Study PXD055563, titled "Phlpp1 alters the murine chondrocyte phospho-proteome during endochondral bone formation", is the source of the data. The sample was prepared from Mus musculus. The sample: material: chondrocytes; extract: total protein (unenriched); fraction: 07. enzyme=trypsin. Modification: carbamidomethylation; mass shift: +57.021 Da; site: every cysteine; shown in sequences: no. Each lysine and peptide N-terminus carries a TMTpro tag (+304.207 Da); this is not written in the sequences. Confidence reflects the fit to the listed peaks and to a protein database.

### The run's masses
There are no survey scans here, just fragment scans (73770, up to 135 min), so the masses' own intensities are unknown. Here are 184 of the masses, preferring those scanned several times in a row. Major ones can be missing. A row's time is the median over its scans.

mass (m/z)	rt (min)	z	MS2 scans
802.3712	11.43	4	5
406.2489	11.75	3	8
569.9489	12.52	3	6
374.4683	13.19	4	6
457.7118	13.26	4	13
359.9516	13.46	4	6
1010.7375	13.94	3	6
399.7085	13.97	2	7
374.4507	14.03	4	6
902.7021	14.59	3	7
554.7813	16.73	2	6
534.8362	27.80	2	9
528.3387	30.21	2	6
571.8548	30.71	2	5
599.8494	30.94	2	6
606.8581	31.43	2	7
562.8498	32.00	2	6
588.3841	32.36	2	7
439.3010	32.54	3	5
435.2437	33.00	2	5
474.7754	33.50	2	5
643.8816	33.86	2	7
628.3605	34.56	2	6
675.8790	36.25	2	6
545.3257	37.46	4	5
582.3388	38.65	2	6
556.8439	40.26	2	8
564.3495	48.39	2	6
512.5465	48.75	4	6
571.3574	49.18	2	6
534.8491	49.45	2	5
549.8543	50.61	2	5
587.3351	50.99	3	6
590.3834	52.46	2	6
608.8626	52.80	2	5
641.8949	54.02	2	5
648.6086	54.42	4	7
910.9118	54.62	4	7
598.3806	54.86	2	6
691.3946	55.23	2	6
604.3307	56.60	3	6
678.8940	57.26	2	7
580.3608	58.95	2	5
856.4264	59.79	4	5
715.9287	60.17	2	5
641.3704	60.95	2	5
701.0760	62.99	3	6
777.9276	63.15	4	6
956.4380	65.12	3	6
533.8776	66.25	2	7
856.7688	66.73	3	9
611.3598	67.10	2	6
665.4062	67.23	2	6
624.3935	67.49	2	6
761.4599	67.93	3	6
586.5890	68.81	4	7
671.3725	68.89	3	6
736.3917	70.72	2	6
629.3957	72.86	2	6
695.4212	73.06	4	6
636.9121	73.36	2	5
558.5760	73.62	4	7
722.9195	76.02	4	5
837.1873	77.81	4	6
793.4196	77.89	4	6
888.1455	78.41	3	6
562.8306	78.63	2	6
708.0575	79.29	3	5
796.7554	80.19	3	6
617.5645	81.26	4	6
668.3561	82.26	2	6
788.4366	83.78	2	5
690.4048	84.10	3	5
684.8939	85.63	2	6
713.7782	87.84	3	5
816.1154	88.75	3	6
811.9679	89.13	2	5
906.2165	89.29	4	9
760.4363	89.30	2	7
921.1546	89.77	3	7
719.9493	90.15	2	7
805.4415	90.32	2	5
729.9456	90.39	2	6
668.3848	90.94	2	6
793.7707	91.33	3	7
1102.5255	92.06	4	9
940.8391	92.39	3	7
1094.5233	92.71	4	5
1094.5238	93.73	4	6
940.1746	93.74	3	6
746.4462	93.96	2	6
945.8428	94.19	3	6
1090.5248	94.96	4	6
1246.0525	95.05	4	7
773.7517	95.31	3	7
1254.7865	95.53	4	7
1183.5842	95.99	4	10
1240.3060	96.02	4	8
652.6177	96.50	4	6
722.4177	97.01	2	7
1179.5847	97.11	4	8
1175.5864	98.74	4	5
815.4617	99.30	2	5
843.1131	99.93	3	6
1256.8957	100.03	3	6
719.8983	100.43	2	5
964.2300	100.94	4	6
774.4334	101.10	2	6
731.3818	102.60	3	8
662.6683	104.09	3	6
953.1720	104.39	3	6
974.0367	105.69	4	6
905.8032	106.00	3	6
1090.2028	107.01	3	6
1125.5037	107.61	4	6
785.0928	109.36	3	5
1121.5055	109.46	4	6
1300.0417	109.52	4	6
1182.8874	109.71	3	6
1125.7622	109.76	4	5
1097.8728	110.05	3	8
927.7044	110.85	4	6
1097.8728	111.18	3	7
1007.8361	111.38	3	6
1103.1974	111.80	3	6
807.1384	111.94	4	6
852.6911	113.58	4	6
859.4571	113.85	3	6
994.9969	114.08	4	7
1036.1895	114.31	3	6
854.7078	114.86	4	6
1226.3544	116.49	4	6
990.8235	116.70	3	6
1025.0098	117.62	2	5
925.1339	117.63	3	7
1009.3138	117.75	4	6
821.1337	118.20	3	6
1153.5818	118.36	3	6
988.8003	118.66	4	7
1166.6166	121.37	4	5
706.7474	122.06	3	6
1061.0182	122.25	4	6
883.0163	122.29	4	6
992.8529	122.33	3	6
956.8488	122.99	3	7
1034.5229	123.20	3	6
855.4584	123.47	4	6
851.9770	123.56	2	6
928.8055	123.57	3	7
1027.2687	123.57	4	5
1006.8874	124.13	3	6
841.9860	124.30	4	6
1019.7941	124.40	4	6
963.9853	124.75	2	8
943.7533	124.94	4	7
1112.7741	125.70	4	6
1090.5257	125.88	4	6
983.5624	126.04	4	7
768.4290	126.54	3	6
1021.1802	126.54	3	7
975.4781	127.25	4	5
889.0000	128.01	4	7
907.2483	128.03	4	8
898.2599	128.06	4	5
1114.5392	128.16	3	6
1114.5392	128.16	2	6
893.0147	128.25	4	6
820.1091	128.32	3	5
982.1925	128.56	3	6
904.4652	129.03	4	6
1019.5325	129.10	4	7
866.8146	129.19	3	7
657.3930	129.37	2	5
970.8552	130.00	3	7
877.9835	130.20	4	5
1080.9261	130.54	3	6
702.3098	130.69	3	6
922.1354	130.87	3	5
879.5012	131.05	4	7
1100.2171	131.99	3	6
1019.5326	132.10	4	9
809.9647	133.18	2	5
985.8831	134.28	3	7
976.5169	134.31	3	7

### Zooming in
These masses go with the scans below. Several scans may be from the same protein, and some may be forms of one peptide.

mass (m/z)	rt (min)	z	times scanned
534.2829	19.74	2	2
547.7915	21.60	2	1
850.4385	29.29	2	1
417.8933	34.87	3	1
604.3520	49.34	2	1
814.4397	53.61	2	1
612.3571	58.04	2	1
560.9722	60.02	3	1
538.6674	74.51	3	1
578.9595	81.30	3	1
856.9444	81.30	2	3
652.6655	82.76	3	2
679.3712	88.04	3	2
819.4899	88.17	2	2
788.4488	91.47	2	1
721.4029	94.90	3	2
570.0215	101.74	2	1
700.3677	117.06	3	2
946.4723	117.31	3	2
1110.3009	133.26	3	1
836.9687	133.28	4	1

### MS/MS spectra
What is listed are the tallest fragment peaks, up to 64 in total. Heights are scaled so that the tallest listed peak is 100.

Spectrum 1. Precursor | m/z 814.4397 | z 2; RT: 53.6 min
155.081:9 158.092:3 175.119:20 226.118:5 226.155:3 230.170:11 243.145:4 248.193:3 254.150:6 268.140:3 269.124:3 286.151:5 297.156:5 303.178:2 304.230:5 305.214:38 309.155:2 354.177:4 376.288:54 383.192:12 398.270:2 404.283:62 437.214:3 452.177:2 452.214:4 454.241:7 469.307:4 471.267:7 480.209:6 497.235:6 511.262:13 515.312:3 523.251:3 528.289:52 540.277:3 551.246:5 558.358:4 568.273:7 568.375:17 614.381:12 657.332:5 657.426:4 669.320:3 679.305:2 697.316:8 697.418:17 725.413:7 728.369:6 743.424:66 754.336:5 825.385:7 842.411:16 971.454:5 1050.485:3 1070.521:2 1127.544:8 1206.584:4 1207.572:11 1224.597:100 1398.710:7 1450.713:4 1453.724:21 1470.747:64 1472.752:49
Rank 1: VPGVENAEGPAQR
Match confidence: almost certain
Explained peaks: 155.081 -> internal-PG | 158.092 -> y1-NH3+ | 175.119 -> y1+ | 226.118 -> internal-GPA | 254.150 -> internal-PGV | 286.151 -> y2-NH3+ | 297.156 -> internal-PAQ | 303.178 -> y2+ | 305.214 -> whole tag | 354.177 -> internal-GPAQ | 376.288 -> a1+ | 383.192 -> internal-PGVE | 404.283 -> b1+ | 454.241 -> y4-NH3+ | 471.267 -> y4+ | 497.235 -> internal-PGVEN | 511.262 -> y5-NH3+ | 528.289 -> y5+ | 558.358 -> b3+ | 568.273 -> internal-PGVENA | 657.332 -> y6+ | 657.426 -> b4+ | 728.369 -> y7+ | 825.385 -> y8-NH3+ | 842.411 -> y8+ | 971.454 -> y9+ | 1070.521 -> y10+ | 1127.544 -> y11+ | 1206.584 -> y12-H2O+ | 1207.572 -> y12-NH3+ | 1224.597 -> y12+

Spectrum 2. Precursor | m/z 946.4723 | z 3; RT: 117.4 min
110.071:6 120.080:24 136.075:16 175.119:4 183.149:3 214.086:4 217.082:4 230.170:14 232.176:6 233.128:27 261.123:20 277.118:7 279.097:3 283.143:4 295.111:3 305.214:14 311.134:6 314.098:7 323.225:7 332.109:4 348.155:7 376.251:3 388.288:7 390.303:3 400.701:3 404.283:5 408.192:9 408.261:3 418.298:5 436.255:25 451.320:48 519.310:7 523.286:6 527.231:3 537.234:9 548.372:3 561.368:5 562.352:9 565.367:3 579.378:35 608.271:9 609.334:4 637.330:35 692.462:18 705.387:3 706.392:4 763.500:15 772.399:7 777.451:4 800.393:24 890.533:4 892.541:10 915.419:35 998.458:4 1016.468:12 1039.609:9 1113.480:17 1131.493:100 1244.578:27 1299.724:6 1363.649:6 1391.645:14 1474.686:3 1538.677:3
Rank 1: MSNYDTDLFM[Oxidation]PYFEAIQK
Match confidence: almost certain
Explained peaks: 120.080 -> imm. F | 136.075 -> imm. Y | 217.082 -> internal-DT | 233.128 -> internal-PY-CO | 261.123 -> internal-PY | 277.118 -> internal-FE | 279.097 -> internal-YD | 295.111 -> internal-FM[Oxidation] | 305.214 -> whole tag | 314.098 -> internal-DTD-H2O | 332.109 -> internal-DTD | 348.155 -> internal-FEA | 408.192 -> internal-LFM[Oxidation] | 408.261 -> a1+ | 436.255 -> b1+ | 451.320 -> y1+ | 523.286 -> b2+ | 537.234 -> internal-PYFE | 561.368 -> y2-H2O+ | 562.352 -> y2-NH3+ | 579.378 -> y2+ | 608.271 -> internal-PYFEA | 609.334 -> a3+ | 637.330 -> b3+ | 692.462 -> y3+ | 763.500 -> y4+ | 772.399 -> a4+ | 800.393 -> b4+ | 892.541 -> y5+ | 915.419 -> b5+ | 998.458 -> b6-H2O+ | 1016.468 -> b6+ | 1039.609 -> y6+ | 1113.480 -> b7-H2O+ | 1131.493 -> b7+ | 1244.578 -> b8+ | 1299.724 -> y8+ | 1363.649 -> a9+ | 1391.645 -> b9+ | 1474.686 -> b10-CH4SO+ | 1538.677 -> b10+

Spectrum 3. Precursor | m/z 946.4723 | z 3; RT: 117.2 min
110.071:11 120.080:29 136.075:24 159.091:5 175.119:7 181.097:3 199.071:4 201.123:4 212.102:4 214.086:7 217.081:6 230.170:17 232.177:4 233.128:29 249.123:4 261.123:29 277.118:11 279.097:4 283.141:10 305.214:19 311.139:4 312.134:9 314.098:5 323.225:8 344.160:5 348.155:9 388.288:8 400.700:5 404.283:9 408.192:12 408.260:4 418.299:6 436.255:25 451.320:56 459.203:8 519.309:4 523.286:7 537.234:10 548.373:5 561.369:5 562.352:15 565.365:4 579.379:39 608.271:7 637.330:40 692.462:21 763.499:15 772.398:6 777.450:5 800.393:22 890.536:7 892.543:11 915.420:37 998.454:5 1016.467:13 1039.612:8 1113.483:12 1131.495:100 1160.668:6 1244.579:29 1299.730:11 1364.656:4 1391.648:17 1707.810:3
Same precursor as scan 2 and at about the same time. Recurring here: that scan's b9+, y1+, y2+, y3+, y4+, y5+, y6+ and y8+.
Rank 1: MSNYDTDLFM[Oxidation]PYFEAIQK
Match confidence: almost certain
Explained peaks: 120.080 -> imm. F | 136.075 -> imm. Y | 199.071 -> internal-DT-H2O | 217.081 -> internal-DT | 233.128 -> internal-PY-CO | 249.123 -> internal-FE-CO | 261.123 -> internal-PY | 277.118 -> internal-FE | 279.097 -> internal-YD | 305.214 -> whole tag | 311.139 -> internal-YF | 348.155 -> internal-FEA | 408.192 -> internal-LFM[Oxidation] | 408.260 -> a1+ | 436.255 -> b1+ | 451.320 -> y1+ | 523.286 -> b2+ | 537.234 -> internal-PYFE | 561.369 -> y2-H2O+ | 562.352 -> y2-NH3+ | 579.379 -> y2+ | 608.271 -> internal-PYFEA | 637.330 -> b3+ | 692.462 -> y3+ | 763.499 -> y4+ | 772.398 -> a4+ | 800.393 -> b4+ | 892.543 -> y5+ | 915.420 -> b5+ | 998.454 -> b6-H2O+ | 1016.467 -> b6+ | 1039.612 -> y6+ | 1113.483 -> b7-H2O+ | 1131.495 -> b7+ | 1244.579 -> b8+ | 1299.730 -> y8+ | 1391.648 -> b9+

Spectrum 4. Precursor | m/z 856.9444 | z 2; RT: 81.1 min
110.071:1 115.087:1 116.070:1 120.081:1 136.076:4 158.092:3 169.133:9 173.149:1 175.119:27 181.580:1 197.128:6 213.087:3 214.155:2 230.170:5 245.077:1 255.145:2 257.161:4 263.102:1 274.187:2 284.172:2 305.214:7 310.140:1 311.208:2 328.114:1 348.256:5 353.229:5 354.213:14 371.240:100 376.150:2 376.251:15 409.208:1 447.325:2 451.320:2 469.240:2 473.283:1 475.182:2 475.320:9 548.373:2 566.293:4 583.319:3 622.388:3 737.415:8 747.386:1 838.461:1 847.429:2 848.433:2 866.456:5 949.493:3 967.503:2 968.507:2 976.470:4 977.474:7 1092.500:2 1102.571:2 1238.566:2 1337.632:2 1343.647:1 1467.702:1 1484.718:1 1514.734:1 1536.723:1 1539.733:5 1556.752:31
Rank 1: AVFDETYPDPVR
Match confidence: almost certain
Explained peaks: 120.081 -> imm. F | 136.076 -> imm. Y | 158.092 -> y1-NH3+ | 169.133 -> internal-PV-CO | 175.119 -> y1+ | 197.128 -> internal-PV | 213.087 -> internal-PD | 245.077 -> internal-DE | 257.161 -> y2-NH3+ | 263.102 -> internal-FD | 274.187 -> y2+ | 305.214 -> whole tag | 310.140 -> internal-PDP | 348.256 -> a1+ | 353.229 -> y3-H2O+ | 354.213 -> y3-NH3+ | 371.240 -> y3+ | 376.150 -> internal-YPD | 376.251 -> b1+ | 409.208 -> internal-PDPV | 447.325 -> a2+ | 469.240 -> y4-NH3+ | 475.320 -> b2+ | 566.293 -> y5-NH3+ | 583.319 -> y5+ | 622.388 -> b3+ | 737.415 -> b4+ | 838.461 -> a5+ | 847.429 -> y7+ | 848.433 -> prec-NH3++ | 866.456 -> b5+ | 949.493 -> b6-H2O+ | 967.503 -> b6+ | 968.507 -> b6+ M+1 | 976.470 -> y8+ | 1238.566 -> y10+ | 1337.632 -> y11+

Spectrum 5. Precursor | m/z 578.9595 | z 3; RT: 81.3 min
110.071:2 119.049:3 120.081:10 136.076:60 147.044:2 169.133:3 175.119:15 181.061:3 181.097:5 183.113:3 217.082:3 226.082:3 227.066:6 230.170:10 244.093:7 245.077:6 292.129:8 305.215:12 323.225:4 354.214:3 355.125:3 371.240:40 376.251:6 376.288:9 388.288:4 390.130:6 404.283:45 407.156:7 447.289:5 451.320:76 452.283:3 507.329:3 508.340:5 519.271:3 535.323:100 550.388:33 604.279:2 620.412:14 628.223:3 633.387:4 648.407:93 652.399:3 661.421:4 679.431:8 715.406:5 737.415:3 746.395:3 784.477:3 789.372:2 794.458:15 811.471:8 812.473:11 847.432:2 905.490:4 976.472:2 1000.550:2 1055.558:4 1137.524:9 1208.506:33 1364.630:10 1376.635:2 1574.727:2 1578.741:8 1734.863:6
Rank 1: none found

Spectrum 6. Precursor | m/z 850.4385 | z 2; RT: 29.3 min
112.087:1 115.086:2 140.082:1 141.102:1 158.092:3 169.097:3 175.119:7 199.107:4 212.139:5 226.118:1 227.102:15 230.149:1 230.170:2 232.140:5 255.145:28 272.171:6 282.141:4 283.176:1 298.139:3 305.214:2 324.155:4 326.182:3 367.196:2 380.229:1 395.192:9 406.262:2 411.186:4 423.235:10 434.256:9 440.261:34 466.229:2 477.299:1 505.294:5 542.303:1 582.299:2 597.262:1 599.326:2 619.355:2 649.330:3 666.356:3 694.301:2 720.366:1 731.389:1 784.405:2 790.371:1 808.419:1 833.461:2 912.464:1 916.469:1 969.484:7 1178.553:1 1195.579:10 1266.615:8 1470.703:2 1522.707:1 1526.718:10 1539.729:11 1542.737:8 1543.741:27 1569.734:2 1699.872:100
Rank 1: EAPEGQGQGPQAAR
Match confidence: almost certain
Explained peaks: 112.087 -> imm. R-NH3 | 158.092 -> y1-NH3+ | 175.119 -> y1+ | 305.214 -> whole tag | 406.262 -> a1+ | 434.256 -> b1+ | 477.299 -> a2+ | 505.294 -> b2+ | 542.303 -> y5+ | 582.299 -> y6-NH3+ | 599.326 -> y6+ | 731.389 -> b4+ | 784.405 -> y8+ | 912.464 -> y9+ | 916.469 -> b6+ | 969.484 -> y10+ | 1178.553 -> y12-NH3+ | 1195.579 -> y12+ | 1266.615 -> y13+ | 1699.872 -> prec+

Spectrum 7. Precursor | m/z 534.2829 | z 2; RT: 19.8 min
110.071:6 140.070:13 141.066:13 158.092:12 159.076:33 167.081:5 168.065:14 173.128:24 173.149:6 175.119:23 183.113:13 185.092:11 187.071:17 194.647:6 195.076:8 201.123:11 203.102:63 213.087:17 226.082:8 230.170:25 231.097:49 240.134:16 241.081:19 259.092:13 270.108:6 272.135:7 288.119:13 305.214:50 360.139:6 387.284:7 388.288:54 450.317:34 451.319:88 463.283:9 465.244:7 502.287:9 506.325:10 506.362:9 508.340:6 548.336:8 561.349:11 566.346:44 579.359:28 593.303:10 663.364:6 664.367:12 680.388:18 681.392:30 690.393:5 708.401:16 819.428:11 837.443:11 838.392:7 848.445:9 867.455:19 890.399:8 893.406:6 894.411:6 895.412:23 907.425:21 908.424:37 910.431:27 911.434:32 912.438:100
Rank 1: TAACAGGR
Match confidence: highly likely
Explained peaks: 158.092 -> y1-NH3+ | 175.119 -> y1+ | 272.135 -> y3-NH3+ | 305.214 -> whole tag | 548.336 -> b3+

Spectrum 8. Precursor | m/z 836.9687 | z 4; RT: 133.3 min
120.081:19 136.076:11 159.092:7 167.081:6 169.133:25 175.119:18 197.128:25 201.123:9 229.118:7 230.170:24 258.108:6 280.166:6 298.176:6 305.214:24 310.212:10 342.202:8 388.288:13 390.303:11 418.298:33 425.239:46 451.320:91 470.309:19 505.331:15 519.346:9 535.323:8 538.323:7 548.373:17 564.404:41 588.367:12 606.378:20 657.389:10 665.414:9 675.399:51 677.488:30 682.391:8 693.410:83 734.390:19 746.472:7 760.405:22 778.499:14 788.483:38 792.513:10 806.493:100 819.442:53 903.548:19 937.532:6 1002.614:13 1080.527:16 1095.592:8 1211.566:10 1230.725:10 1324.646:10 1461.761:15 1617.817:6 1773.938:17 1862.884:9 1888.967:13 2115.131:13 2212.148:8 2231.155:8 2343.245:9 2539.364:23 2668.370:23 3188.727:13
Rank 1: no peptide assigned

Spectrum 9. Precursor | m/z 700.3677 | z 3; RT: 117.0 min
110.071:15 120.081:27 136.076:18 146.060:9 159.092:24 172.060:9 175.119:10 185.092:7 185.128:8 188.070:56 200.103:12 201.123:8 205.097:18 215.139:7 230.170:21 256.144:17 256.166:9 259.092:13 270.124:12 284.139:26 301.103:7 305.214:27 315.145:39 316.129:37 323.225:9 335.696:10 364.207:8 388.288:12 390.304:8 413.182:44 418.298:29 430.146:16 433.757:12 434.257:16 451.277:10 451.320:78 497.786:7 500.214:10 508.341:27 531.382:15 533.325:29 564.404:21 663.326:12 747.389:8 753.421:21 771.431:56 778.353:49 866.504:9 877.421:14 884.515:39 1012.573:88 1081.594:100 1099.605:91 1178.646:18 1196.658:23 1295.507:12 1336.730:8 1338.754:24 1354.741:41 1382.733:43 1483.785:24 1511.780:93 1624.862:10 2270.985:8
Rank 1: LDHTLQSPWEIAAQW
Match confidence: almost certain
Explained peaks: 110.071 -> imm. H | 159.092 -> imm. W | 185.092 -> internal-SP | 185.128 -> internal-IA | 200.103 -> internal-AQ | 205.097 -> y1+ | 215.139 -> internal-TL | 256.144 -> internal-PW-CO | 256.166 -> internal-IAA | 284.139 -> internal-PW | 305.214 -> whole tag | 315.145 -> y2-H2O+ | 316.129 -> y2-NH3+ | 335.696 -> b3++ | 390.304 -> a1+ | 413.182 -> internal-PWE | 418.298 -> b1+ | 433.757 -> b5-H2O++ | 497.786 -> b6-H2O++ | 500.214 -> internal-SPWE | 533.325 -> b2+ | 747.389 -> b10-H2O++ | 753.421 -> b4-H2O+ | 771.431 -> b4+ | 866.504 -> b5-H2O+ | 884.515 -> b5+ | 1012.573 -> b6+ | 1081.594 -> b7-H2O+ | 1099.605 -> b7+ | 1178.646 -> b8-H2O+ | 1196.658 -> b8+ | 1354.741 -> a9+ | 1382.733 -> b9+ | 1483.785 -> a10+ | 1511.780 -> b10+ | 1624.862 -> b11+

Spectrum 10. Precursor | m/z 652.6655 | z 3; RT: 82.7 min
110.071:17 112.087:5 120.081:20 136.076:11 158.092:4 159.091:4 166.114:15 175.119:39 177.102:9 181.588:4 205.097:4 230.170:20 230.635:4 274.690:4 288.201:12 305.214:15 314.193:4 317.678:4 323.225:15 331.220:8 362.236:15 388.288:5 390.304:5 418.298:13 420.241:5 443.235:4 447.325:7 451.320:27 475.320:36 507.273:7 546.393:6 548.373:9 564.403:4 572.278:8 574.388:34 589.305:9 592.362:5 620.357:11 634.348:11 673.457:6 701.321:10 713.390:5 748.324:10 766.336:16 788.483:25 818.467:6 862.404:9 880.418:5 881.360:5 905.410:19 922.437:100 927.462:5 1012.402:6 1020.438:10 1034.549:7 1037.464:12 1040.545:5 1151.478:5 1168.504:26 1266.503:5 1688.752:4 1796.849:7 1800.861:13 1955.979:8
Rank 1: GLVVDMN[Deamidated]GFEEERR
Match confidence: almost certain
Explained peaks: 112.087 -> imm. R-NH3 | 120.081 -> imm. F | 158.092 -> y1-NH3+ | 166.114 -> y2++ | 175.119 -> y1+ | 177.102 -> internal-GF-CO | 205.097 -> internal-GF | 230.635 -> y3++ | 305.214 -> whole tag | 314.193 -> y2-NH3+ | 331.220 -> y2+ | 362.236 -> b1+ | 443.235 -> y3-NH3+ | 447.325 -> a2+ | 475.320 -> b2+ | 546.393 -> a3+ | 572.278 -> y4-NH3+ | 574.388 -> b3+ | 589.305 -> y4+ | 673.457 -> b4+ | 701.321 -> y5-NH3+ | 788.483 -> b5+ | 905.410 -> y7-NH3+ | 922.437 -> y7+ | 1020.438 -> y8-NH3+ | 1034.549 -> b7+ | 1037.464 -> y8+ | 1151.478 -> y9-NH3+ | 1168.504 -> y9+ | 1266.503 -> y10-NH3+ | 1955.979 -> prec+

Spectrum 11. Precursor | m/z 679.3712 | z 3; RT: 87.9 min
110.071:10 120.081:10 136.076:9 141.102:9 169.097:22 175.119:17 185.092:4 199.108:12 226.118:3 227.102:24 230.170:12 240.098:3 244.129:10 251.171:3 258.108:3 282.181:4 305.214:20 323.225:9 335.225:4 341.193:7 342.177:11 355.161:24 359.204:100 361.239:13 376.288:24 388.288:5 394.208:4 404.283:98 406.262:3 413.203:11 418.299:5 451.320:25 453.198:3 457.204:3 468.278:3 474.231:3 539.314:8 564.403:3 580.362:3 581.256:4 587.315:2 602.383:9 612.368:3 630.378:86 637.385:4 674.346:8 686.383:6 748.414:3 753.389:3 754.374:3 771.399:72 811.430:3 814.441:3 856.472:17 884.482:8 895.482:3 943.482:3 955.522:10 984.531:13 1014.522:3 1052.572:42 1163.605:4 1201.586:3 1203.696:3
Rank 1: VPEPEQPALPSLDPSR
Match confidence: almost certain
Explained peaks: 141.102 -> internal-PA-CO | 169.097 -> internal-PA | 175.119 -> y1+ | 185.092 -> internal-PS | 199.108 -> internal-PE-CO | 226.118 -> internal-QP | 227.102 -> internal-PE | 240.098 -> internal-EQ-H2O | 258.108 -> internal-EQ | 282.181 -> internal-PAL | 305.214 -> whole tag | 341.193 -> y3-H2O+ | 342.177 -> y3-NH3+ | 355.161 -> internal-PEQ | 359.204 -> y3+ | 376.288 -> a1+ | 404.283 -> b1+ | 413.203 -> internal-PSLD | 453.198 -> internal-PEPE | 457.204 -> y4-NH3+ | 474.231 -> y4+ | 581.256 -> internal-PEPEQ | 587.315 -> y5+ | 602.383 -> a3+ | 612.368 -> b3-H2O+ | 630.378 -> b3+ | 674.346 -> y6+ | 753.389 -> y7-H2O+ | 754.374 -> y7-NH3+ | 771.399 -> y7+ | 856.472 -> b5+ | 884.482 -> y8+ | 955.522 -> y9+ | 984.531 -> b6+ | 1052.572 -> y10+ | 1163.605 -> y11-NH3+

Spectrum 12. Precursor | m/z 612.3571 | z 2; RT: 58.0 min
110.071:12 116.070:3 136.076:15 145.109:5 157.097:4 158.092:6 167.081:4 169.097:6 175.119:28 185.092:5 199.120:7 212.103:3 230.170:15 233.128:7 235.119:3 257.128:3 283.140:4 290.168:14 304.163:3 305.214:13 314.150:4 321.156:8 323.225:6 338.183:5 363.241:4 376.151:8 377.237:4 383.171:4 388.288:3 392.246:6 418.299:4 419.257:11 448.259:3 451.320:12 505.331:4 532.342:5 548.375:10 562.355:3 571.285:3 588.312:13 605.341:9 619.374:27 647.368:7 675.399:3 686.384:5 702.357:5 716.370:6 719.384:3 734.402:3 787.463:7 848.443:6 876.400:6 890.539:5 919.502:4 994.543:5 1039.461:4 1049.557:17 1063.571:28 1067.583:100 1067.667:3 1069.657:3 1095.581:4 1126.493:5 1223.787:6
Rank 1: SLNPAVYR
Match confidence: almost certain
Explained peaks: 136.076 -> imm. Y | 158.092 -> y1-NH3+ | 175.119 -> y1+ | 283.140 -> internal-NPA | 305.214 -> whole tag | 321.156 -> y2-NH3+ | 338.183 -> y2+ | 392.246 -> b1+ | 505.331 -> b2+ | 588.312 -> y5-NH3+ | 605.341 -> y5+ | 619.374 -> b3+ | 702.357 -> y6-NH3+ | 719.384 -> y6+ | 787.463 -> b5+

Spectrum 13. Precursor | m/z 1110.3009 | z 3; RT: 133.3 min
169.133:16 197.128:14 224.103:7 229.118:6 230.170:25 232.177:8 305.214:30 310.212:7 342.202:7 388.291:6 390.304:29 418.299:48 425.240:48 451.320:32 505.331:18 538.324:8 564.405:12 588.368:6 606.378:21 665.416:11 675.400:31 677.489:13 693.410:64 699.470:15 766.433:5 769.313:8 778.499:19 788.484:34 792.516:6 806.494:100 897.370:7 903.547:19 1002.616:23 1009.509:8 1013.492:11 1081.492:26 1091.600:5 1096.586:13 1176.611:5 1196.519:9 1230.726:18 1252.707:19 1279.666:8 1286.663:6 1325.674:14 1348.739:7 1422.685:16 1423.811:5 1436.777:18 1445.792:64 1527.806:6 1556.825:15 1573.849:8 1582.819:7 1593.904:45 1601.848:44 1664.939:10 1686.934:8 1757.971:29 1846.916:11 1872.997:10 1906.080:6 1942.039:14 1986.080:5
Rank 1: ISTSLPVLDLIDAIQPGSINYDLLK, carrying a sodium ion in place of a proton (+21.982 Da) at an undetermined site
Match confidence: highly likely
Explained peaks: 169.133 -> internal-PV-CO | 197.128 -> internal-PV | 229.118 -> internal-LD | 305.214 -> whole tag | 310.212 -> internal-LPV | 342.202 -> internal-LDL | 390.304 -> a1+ | 418.299 -> b1+ | 425.240 -> internal-PVLD | 451.320 -> y1+ | 505.331 -> b2+ | 538.324 -> internal-PVLDL | 564.405 -> y2+ | 588.368 -> b3-H2O+ | 606.378 -> b3+ | 665.416 -> a4+ | 675.400 -> b4-H2O+ | 677.489 -> y3+ | 693.410 -> b4+ | 778.499 -> a5+ | 788.484 -> b5-H2O+ | 806.494 -> b5+ | 903.547 -> b6+ | 1002.616 -> b7+ | 1091.600 -> y6+ | 1230.726 -> b9+ | 1348.739 -> y9+ | 1445.792 -> y10+ | 1556.825 -> y11-NH3+ | 1573.849 -> y11+ | 1664.939 -> prec++ | 1686.934 -> y12+ | 1757.971 -> y13+ | 1872.997 -> y14+ | 1986.080 -> y15+

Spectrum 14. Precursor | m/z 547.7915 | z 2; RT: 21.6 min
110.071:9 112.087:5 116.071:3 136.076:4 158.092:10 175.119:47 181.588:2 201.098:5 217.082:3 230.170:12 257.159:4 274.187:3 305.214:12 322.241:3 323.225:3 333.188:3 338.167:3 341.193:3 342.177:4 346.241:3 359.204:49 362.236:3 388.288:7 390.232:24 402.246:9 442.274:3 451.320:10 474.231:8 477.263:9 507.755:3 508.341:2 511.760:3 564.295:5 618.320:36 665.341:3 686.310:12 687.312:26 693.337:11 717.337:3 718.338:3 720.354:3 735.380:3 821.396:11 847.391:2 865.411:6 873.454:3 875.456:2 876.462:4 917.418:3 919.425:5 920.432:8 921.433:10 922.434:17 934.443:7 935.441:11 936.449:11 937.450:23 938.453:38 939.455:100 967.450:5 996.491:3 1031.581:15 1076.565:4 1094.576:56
Rank 1: GDSEQVR
Match confidence: almost certain
Explained peaks: 112.087 -> imm. R-NH3 | 158.092 -> y1-NH3+ | 175.119 -> y1+ | 257.159 -> y2-NH3+ | 274.187 -> y2+ | 305.214 -> whole tag | 362.236 -> b1+ | 402.246 -> y3+ | 477.263 -> b2+ | 564.295 -> b3+ | 618.320 -> y5+ | 665.341 -> a4+ | 693.337 -> b4+ | 821.396 -> b5+ | 1094.576 -> prec+

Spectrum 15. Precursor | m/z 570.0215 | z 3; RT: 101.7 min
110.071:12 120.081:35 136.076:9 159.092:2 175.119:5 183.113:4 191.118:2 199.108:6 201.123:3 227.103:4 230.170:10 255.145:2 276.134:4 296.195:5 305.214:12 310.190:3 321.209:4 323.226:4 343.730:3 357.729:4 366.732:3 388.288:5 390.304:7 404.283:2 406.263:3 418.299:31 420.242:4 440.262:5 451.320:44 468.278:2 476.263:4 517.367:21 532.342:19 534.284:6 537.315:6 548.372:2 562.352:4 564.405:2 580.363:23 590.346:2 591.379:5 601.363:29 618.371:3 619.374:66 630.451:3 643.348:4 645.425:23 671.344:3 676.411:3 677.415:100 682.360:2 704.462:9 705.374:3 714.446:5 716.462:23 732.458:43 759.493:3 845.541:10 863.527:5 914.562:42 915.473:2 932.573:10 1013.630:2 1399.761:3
Rank 1: LNSLLSVPEK
Match confidence: almost certain
Explained peaks: 183.113 -> internal-SL-H2O | 199.108 -> internal-PE-CO | 201.123 -> internal-SL | 227.103 -> internal-PE | 305.214 -> whole tag | 390.304 -> a1+ | 418.299 -> b1+ | 451.320 -> y1+ | 532.342 -> b2+ | 562.352 -> y2-H2O+ | 580.363 -> y2+ | 591.379 -> a3+ | 601.363 -> b3-H2O+ | 619.374 -> b3+ | 677.415 -> y3+ | 704.462 -> a4+ | 714.446 -> b4-H2O+ | 732.458 -> b4+ | 845.541 -> b5+ | 914.562 -> b6-H2O+ | 932.573 -> b6+ | 1013.630 -> b7-H2O+

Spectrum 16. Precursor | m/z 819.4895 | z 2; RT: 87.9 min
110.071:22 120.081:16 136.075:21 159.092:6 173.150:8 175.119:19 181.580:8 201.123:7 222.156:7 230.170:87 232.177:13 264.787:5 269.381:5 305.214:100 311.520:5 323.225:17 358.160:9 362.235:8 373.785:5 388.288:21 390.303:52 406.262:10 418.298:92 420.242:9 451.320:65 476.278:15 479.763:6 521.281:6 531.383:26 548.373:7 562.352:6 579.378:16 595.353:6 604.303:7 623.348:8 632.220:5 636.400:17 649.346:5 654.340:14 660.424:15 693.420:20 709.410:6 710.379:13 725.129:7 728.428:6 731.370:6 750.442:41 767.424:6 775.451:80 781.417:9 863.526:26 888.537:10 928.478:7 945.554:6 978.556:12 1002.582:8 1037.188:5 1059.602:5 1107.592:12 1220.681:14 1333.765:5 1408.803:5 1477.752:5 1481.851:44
Rank 1: ILEDIGGGQK
Match confidence: almost certain
Explained peaks: 305.214 -> whole tag | 358.160 -> internal-LED | 390.303 -> a1+ | 418.298 -> b1+ | 451.320 -> y1+ | 531.383 -> b2+ | 562.352 -> y2-NH3+ | 579.378 -> y2+ | 636.400 -> y3+ | 660.424 -> b3+ | 693.420 -> y4+ | 750.442 -> y5+ | 775.451 -> b4+ | 863.526 -> y6+ | 888.537 -> b5+ | 945.554 -> b6+ | 978.556 -> y7+ | 1002.582 -> b7+ | 1059.602 -> b8+ | 1107.592 -> y8+ | 1220.681 -> y9+

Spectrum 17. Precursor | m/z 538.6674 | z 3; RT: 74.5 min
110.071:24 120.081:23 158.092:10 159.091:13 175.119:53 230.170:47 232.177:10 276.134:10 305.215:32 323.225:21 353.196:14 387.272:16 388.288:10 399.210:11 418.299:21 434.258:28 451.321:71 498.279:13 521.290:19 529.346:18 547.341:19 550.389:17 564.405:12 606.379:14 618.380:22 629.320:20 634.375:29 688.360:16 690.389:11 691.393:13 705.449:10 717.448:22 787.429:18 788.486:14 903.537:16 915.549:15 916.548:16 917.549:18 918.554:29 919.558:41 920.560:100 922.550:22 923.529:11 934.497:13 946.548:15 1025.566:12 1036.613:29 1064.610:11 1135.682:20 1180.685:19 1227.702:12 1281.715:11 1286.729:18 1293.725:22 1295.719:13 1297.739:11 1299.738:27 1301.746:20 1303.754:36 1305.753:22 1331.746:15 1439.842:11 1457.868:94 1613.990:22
Rank 1: ERDVFLVK
Match confidence: highly likely
Explained peaks: 120.081 -> imm. F | 305.215 -> whole tag | 353.196 -> b3++ | 434.258 -> b1+ | 451.321 -> y1+ | 550.389 -> y2+ | 688.360 -> b3-NH3+ | 787.429 -> b4-NH3+ | 934.497 -> b5-NH3+ | 1036.613 -> a6+ | 1064.610 -> b6+ | 1613.990 -> prec+

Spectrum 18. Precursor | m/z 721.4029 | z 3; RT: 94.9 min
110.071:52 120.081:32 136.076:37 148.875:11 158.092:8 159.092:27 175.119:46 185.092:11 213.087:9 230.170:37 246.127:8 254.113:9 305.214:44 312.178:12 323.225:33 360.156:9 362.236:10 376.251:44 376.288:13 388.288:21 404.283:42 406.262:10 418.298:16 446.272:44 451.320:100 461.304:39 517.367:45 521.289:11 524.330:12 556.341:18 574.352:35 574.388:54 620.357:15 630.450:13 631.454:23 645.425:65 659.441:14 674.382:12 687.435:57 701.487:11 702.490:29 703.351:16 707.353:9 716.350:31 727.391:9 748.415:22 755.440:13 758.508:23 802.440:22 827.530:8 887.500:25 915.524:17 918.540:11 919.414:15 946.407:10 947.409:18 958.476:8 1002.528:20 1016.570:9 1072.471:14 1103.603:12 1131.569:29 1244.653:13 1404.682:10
Rank 1: APTLPSSTSTLQLDGLTR
Match confidence: almost certain
Explained peaks: 158.092 -> y1-NH3+ | 175.119 -> y1+ | 305.214 -> whole tag | 376.251 -> b1+ | 446.272 -> y4+ | 556.341 -> b3-H2O+ | 574.352 -> b3+ | 659.441 -> a4+ | 674.382 -> y6+ | 687.435 -> b4+ | 802.440 -> y7+ | 915.524 -> y8+ | 1016.570 -> y9+ | 1103.603 -> y10+

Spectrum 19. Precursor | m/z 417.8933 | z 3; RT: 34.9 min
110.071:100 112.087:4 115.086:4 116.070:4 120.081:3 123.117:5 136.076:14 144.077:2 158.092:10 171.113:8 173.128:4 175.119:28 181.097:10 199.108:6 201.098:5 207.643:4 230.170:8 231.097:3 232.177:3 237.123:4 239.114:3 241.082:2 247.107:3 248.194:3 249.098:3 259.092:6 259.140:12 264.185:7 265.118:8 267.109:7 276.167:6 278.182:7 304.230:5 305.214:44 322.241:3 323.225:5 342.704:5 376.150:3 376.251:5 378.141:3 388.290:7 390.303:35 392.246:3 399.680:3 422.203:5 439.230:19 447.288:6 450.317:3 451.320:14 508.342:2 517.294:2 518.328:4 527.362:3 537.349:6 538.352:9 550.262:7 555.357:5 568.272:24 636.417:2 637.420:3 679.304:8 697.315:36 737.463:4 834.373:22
Rank 1: LHEEYTR
Match confidence: almost certain
Explained peaks: 110.071 -> imm. H | 112.087 -> imm. R-NH3 | 136.076 -> imm. Y | 158.092 -> y1-NH3+ | 175.119 -> y1+ | 231.097 -> internal-EE-CO | 237.123 -> internal-YT-CO | 239.114 -> internal-HE-CO | 241.082 -> internal-EE-H2O | 247.107 -> internal-YT-H2O | 249.098 -> internal-HE-H2O | 259.092 -> internal-EE | 259.140 -> y2-NH3+ | 265.118 -> internal-YT | 267.109 -> internal-HE | 276.167 -> y2+ | 278.182 -> b2++ | 305.214 -> whole tag | 342.704 -> b3++ | 390.303 -> a1+ | 422.203 -> y3-NH3+ | 439.230 -> y3+ | 527.362 -> a2+ | 537.349 -> b2-H2O+ | 550.262 -> y4-H2O+ | 555.357 -> b2+ | 568.272 -> y4+ | 679.304 -> y5-H2O+ | 697.315 -> y5+ | 834.373 -> y6+

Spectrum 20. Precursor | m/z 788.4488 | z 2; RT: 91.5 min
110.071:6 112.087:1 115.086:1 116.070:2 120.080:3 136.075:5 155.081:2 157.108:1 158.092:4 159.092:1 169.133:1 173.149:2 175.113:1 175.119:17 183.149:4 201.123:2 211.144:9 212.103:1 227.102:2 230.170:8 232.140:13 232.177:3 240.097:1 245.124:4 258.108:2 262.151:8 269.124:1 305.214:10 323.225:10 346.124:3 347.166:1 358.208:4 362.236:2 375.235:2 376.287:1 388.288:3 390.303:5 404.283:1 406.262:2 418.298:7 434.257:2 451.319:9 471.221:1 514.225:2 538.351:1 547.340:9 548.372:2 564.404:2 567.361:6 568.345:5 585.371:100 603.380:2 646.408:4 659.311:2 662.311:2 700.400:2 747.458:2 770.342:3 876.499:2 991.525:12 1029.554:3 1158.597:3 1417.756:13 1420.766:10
Rank 1: LEVTEDPLLSR
Match confidence: almost certain
Explained peaks: 112.087 -> imm. R-NH3 | 157.108 -> y1-H2O+ | 158.092 -> y1-NH3+ | 175.119 -> y1+ | 183.149 -> internal-PL-CO | 201.123 -> internal-VT | 211.144 -> internal-PL | 245.124 -> y2-NH3+ | 262.151 -> y2+ | 305.214 -> whole tag | 346.124 -> internal-TED | 358.208 -> y3-NH3+ | 375.235 -> y3+ | 390.303 -> a1+ | 418.298 -> b1+ | 547.340 -> b2+ | 567.361 -> y5-H2O+ | 568.345 -> y5-NH3+ | 585.371 -> y5+ | 646.408 -> b3+ | 700.400 -> y6+ | 747.458 -> b4+ | 876.499 -> b5+ | 991.525 -> b6+ | 1029.554 -> y9+ | 1158.597 -> y10+

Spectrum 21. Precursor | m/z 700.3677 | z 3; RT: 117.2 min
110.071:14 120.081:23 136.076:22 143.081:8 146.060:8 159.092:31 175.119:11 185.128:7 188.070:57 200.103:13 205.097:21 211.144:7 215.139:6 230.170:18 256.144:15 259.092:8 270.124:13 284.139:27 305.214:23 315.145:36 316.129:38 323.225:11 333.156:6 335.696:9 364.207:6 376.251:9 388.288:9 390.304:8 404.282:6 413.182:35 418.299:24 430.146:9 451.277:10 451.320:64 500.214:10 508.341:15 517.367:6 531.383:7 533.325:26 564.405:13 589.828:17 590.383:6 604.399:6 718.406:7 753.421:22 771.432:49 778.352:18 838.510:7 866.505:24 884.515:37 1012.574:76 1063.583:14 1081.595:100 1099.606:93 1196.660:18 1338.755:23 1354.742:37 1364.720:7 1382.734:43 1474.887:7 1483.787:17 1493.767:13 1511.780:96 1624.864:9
The same precursor as scan 9 and at about the same time. The peaks in common include scan 9's b5+, b6+, b7+, b8+, b9+, b10+, b11+ and y1+.
Rank 1: LDHTLQSPWEIAAQW
Match confidence: almost certain
Explained peaks: 110.071 -> imm. H | 143.081 -> internal-AA | 159.092 -> imm. W | 185.128 -> internal-IA | 200.103 -> internal-AQ | 205.097 -> y1+ | 215.139 -> internal-TL | 256.144 -> internal-PW-CO | 284.139 -> internal-PW | 305.214 -> whole tag | 315.145 -> y2-H2O+ | 316.129 -> y2-NH3+ | 333.156 -> y2+ | 335.696 -> b3++ | 390.304 -> a1+ | 413.182 -> internal-PWE | 418.299 -> b1+ | 500.214 -> internal-SPWE | 533.325 -> b2+ | 589.828 -> b8-H2O++ | 753.421 -> b4-H2O+ | 771.432 -> b4+ | 866.505 -> b5-H2O+ | 884.515 -> b5+ | 1012.574 -> b6+ | 1081.595 -> b7-H2O+ | 1099.606 -> b7+ | 1196.660 -> b8+ | 1354.742 -> a9+ | 1364.720 -> b9-H2O+ | 1382.734 -> b9+ | 1483.787 -> a10+ | 1493.767 -> b10-H2O+ | 1511.780 -> b10+ | 1624.864 -> b11+

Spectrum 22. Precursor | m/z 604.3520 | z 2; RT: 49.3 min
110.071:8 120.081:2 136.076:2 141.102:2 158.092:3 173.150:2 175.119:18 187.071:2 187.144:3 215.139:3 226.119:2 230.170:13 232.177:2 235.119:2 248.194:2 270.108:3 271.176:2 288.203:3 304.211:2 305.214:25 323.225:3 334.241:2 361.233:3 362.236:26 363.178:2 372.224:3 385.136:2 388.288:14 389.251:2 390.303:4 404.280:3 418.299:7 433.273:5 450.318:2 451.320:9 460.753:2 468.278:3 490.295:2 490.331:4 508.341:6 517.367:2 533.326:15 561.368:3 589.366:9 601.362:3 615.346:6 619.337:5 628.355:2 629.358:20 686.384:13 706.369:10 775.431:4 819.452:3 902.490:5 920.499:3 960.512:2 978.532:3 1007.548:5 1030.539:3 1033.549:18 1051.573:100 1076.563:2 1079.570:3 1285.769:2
Rank 1: QGESITIR
Match confidence: almost certain
Explained peaks: 158.092 -> y1-NH3+ | 175.119 -> y1+ | 271.176 -> y2-NH3+ | 288.203 -> y2+ | 305.214 -> whole tag | 372.224 -> y3-NH3+ | 389.251 -> y3+ | 433.273 -> b1+ | 490.295 -> b2+ | 589.366 -> y5+ | 619.337 -> b3+ | 706.369 -> b4+ | 775.431 -> y7+ | 819.452 -> b5+ | 902.490 -> b6-H2O+ | 920.499 -> b6+

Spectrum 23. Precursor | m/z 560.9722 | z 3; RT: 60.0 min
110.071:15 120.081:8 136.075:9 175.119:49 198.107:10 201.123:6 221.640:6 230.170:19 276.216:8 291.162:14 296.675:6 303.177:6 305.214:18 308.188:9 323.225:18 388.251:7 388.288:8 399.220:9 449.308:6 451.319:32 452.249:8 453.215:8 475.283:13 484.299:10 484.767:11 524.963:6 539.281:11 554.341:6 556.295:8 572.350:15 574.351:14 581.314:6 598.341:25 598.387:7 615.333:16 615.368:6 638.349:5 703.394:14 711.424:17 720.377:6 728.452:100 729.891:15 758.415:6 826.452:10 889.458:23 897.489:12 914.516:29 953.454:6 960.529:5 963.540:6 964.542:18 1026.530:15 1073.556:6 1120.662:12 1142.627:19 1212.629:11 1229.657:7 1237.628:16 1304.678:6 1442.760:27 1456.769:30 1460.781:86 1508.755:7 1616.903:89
Rank 1: M[Oxidation]SVEADINGLRR
Match confidence: almost certain
Explained peaks: 175.119 -> y1+ | 305.214 -> whole tag | 308.188 -> y5++ | 452.249 -> b1+ | 475.283 -> b2-CH4SO+ | 484.299 -> y4-NH3+ | 539.281 -> b2+ | 574.351 -> b3-CH4SO+ | 598.341 -> y5-NH3+ | 615.333 -> y11++ | 615.368 -> y5+ | 638.349 -> b3+ | 703.394 -> b4-CH4SO+ | 711.424 -> y6-NH3+ | 728.452 -> y6+ | 826.452 -> y7-NH3+ | 889.458 -> b6-CH4SO+ | 897.489 -> y8-NH3+ | 914.516 -> y8+ | 953.454 -> b6+ | 1026.530 -> y9-NH3+ | 1142.627 -> y10+ | 1212.629 -> y11-NH3+ | 1229.657 -> y11+

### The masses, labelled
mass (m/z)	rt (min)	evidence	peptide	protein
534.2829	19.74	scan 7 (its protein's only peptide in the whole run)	TAACAGGR	Il17d (rests on one peptide)
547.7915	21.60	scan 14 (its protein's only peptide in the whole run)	GDSEQVR	Tspan15 (rests on one peptide)
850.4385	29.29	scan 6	EAPEGQGQGPQAAR	Ppp1r12c
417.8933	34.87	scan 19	LHEEYTR	Med16
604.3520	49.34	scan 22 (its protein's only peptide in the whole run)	QGESITIR	Pdgfrb (rests on one peptide)
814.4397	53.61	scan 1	VPGVENAEGPAQR	Ppp1r12c
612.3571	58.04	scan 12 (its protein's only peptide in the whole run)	SLNPAVYR	Otud4 (rests on one peptide)
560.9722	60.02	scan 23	M[Oxidation]SVEADINGLRR	Krt17 (or a close relative), a contaminant
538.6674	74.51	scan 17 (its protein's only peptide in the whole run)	ERDVFLVK	Ash2l (rests on one peptide)
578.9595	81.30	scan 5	unknown	-
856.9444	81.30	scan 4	AVFDETYPDPVR	Aars1
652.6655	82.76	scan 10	GLVVDMN[Deamidated]GFEEERR	Aars1
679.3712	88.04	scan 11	VPEPEQPALPSLDPSR	Ppp1r12c
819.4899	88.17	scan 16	ILEDIGGGQK	Lcp1
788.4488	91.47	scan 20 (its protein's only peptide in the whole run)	LEVTEDPLLSR	Mxra8 (rests on one peptide)
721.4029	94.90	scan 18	APTLPSSTSTLQLDGLTR	Med16
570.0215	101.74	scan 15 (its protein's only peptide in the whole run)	LNSLLSVPEK	C1galt1c1 (rests on one peptide)
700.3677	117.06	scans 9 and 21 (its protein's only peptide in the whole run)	LDHTLQSPWEIAAQW	Fam20b (rests on one peptide)
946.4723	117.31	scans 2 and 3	MSNYDTDLFM[Oxidation]PYFEAIQK	Aars1
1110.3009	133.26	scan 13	ISTSLPVLDLIDAIQPGSINYDLLK, carrying a sodium ion in place of a proton (+21.982 Da) at an undetermined site	Lcp1
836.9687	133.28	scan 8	unknown	-

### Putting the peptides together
- Scans 1, 6 and 11: 3 peptides of Protein phosphatase 1 regulatory subunit 12C (Ppp1r12c, Q3UMT1). These scans cover residues 578-593 and 597-623 of its 782 residues.
- Scans 2, 3, 4 and 10: 3 peptides of Alanine--tRNA ligase, cytoplasmic (Aars1, Q8BGQ7). These scans cover residues 255-272, 433-446 and 684-695 of its 968 residues.
- Scans 13 and 16: 2 peptides of Plastin-2 (Lcp1, Q61233). These scans cover residues 506-515 and 546-570 of its 627 residues.
- Scans 18 and 19: 2 peptides of Mediator of RNA polymerase II transcription subunit 16 (Med16, Q6PGF3). These scans cover residues 494-500 and 742-759 of its 828 residues.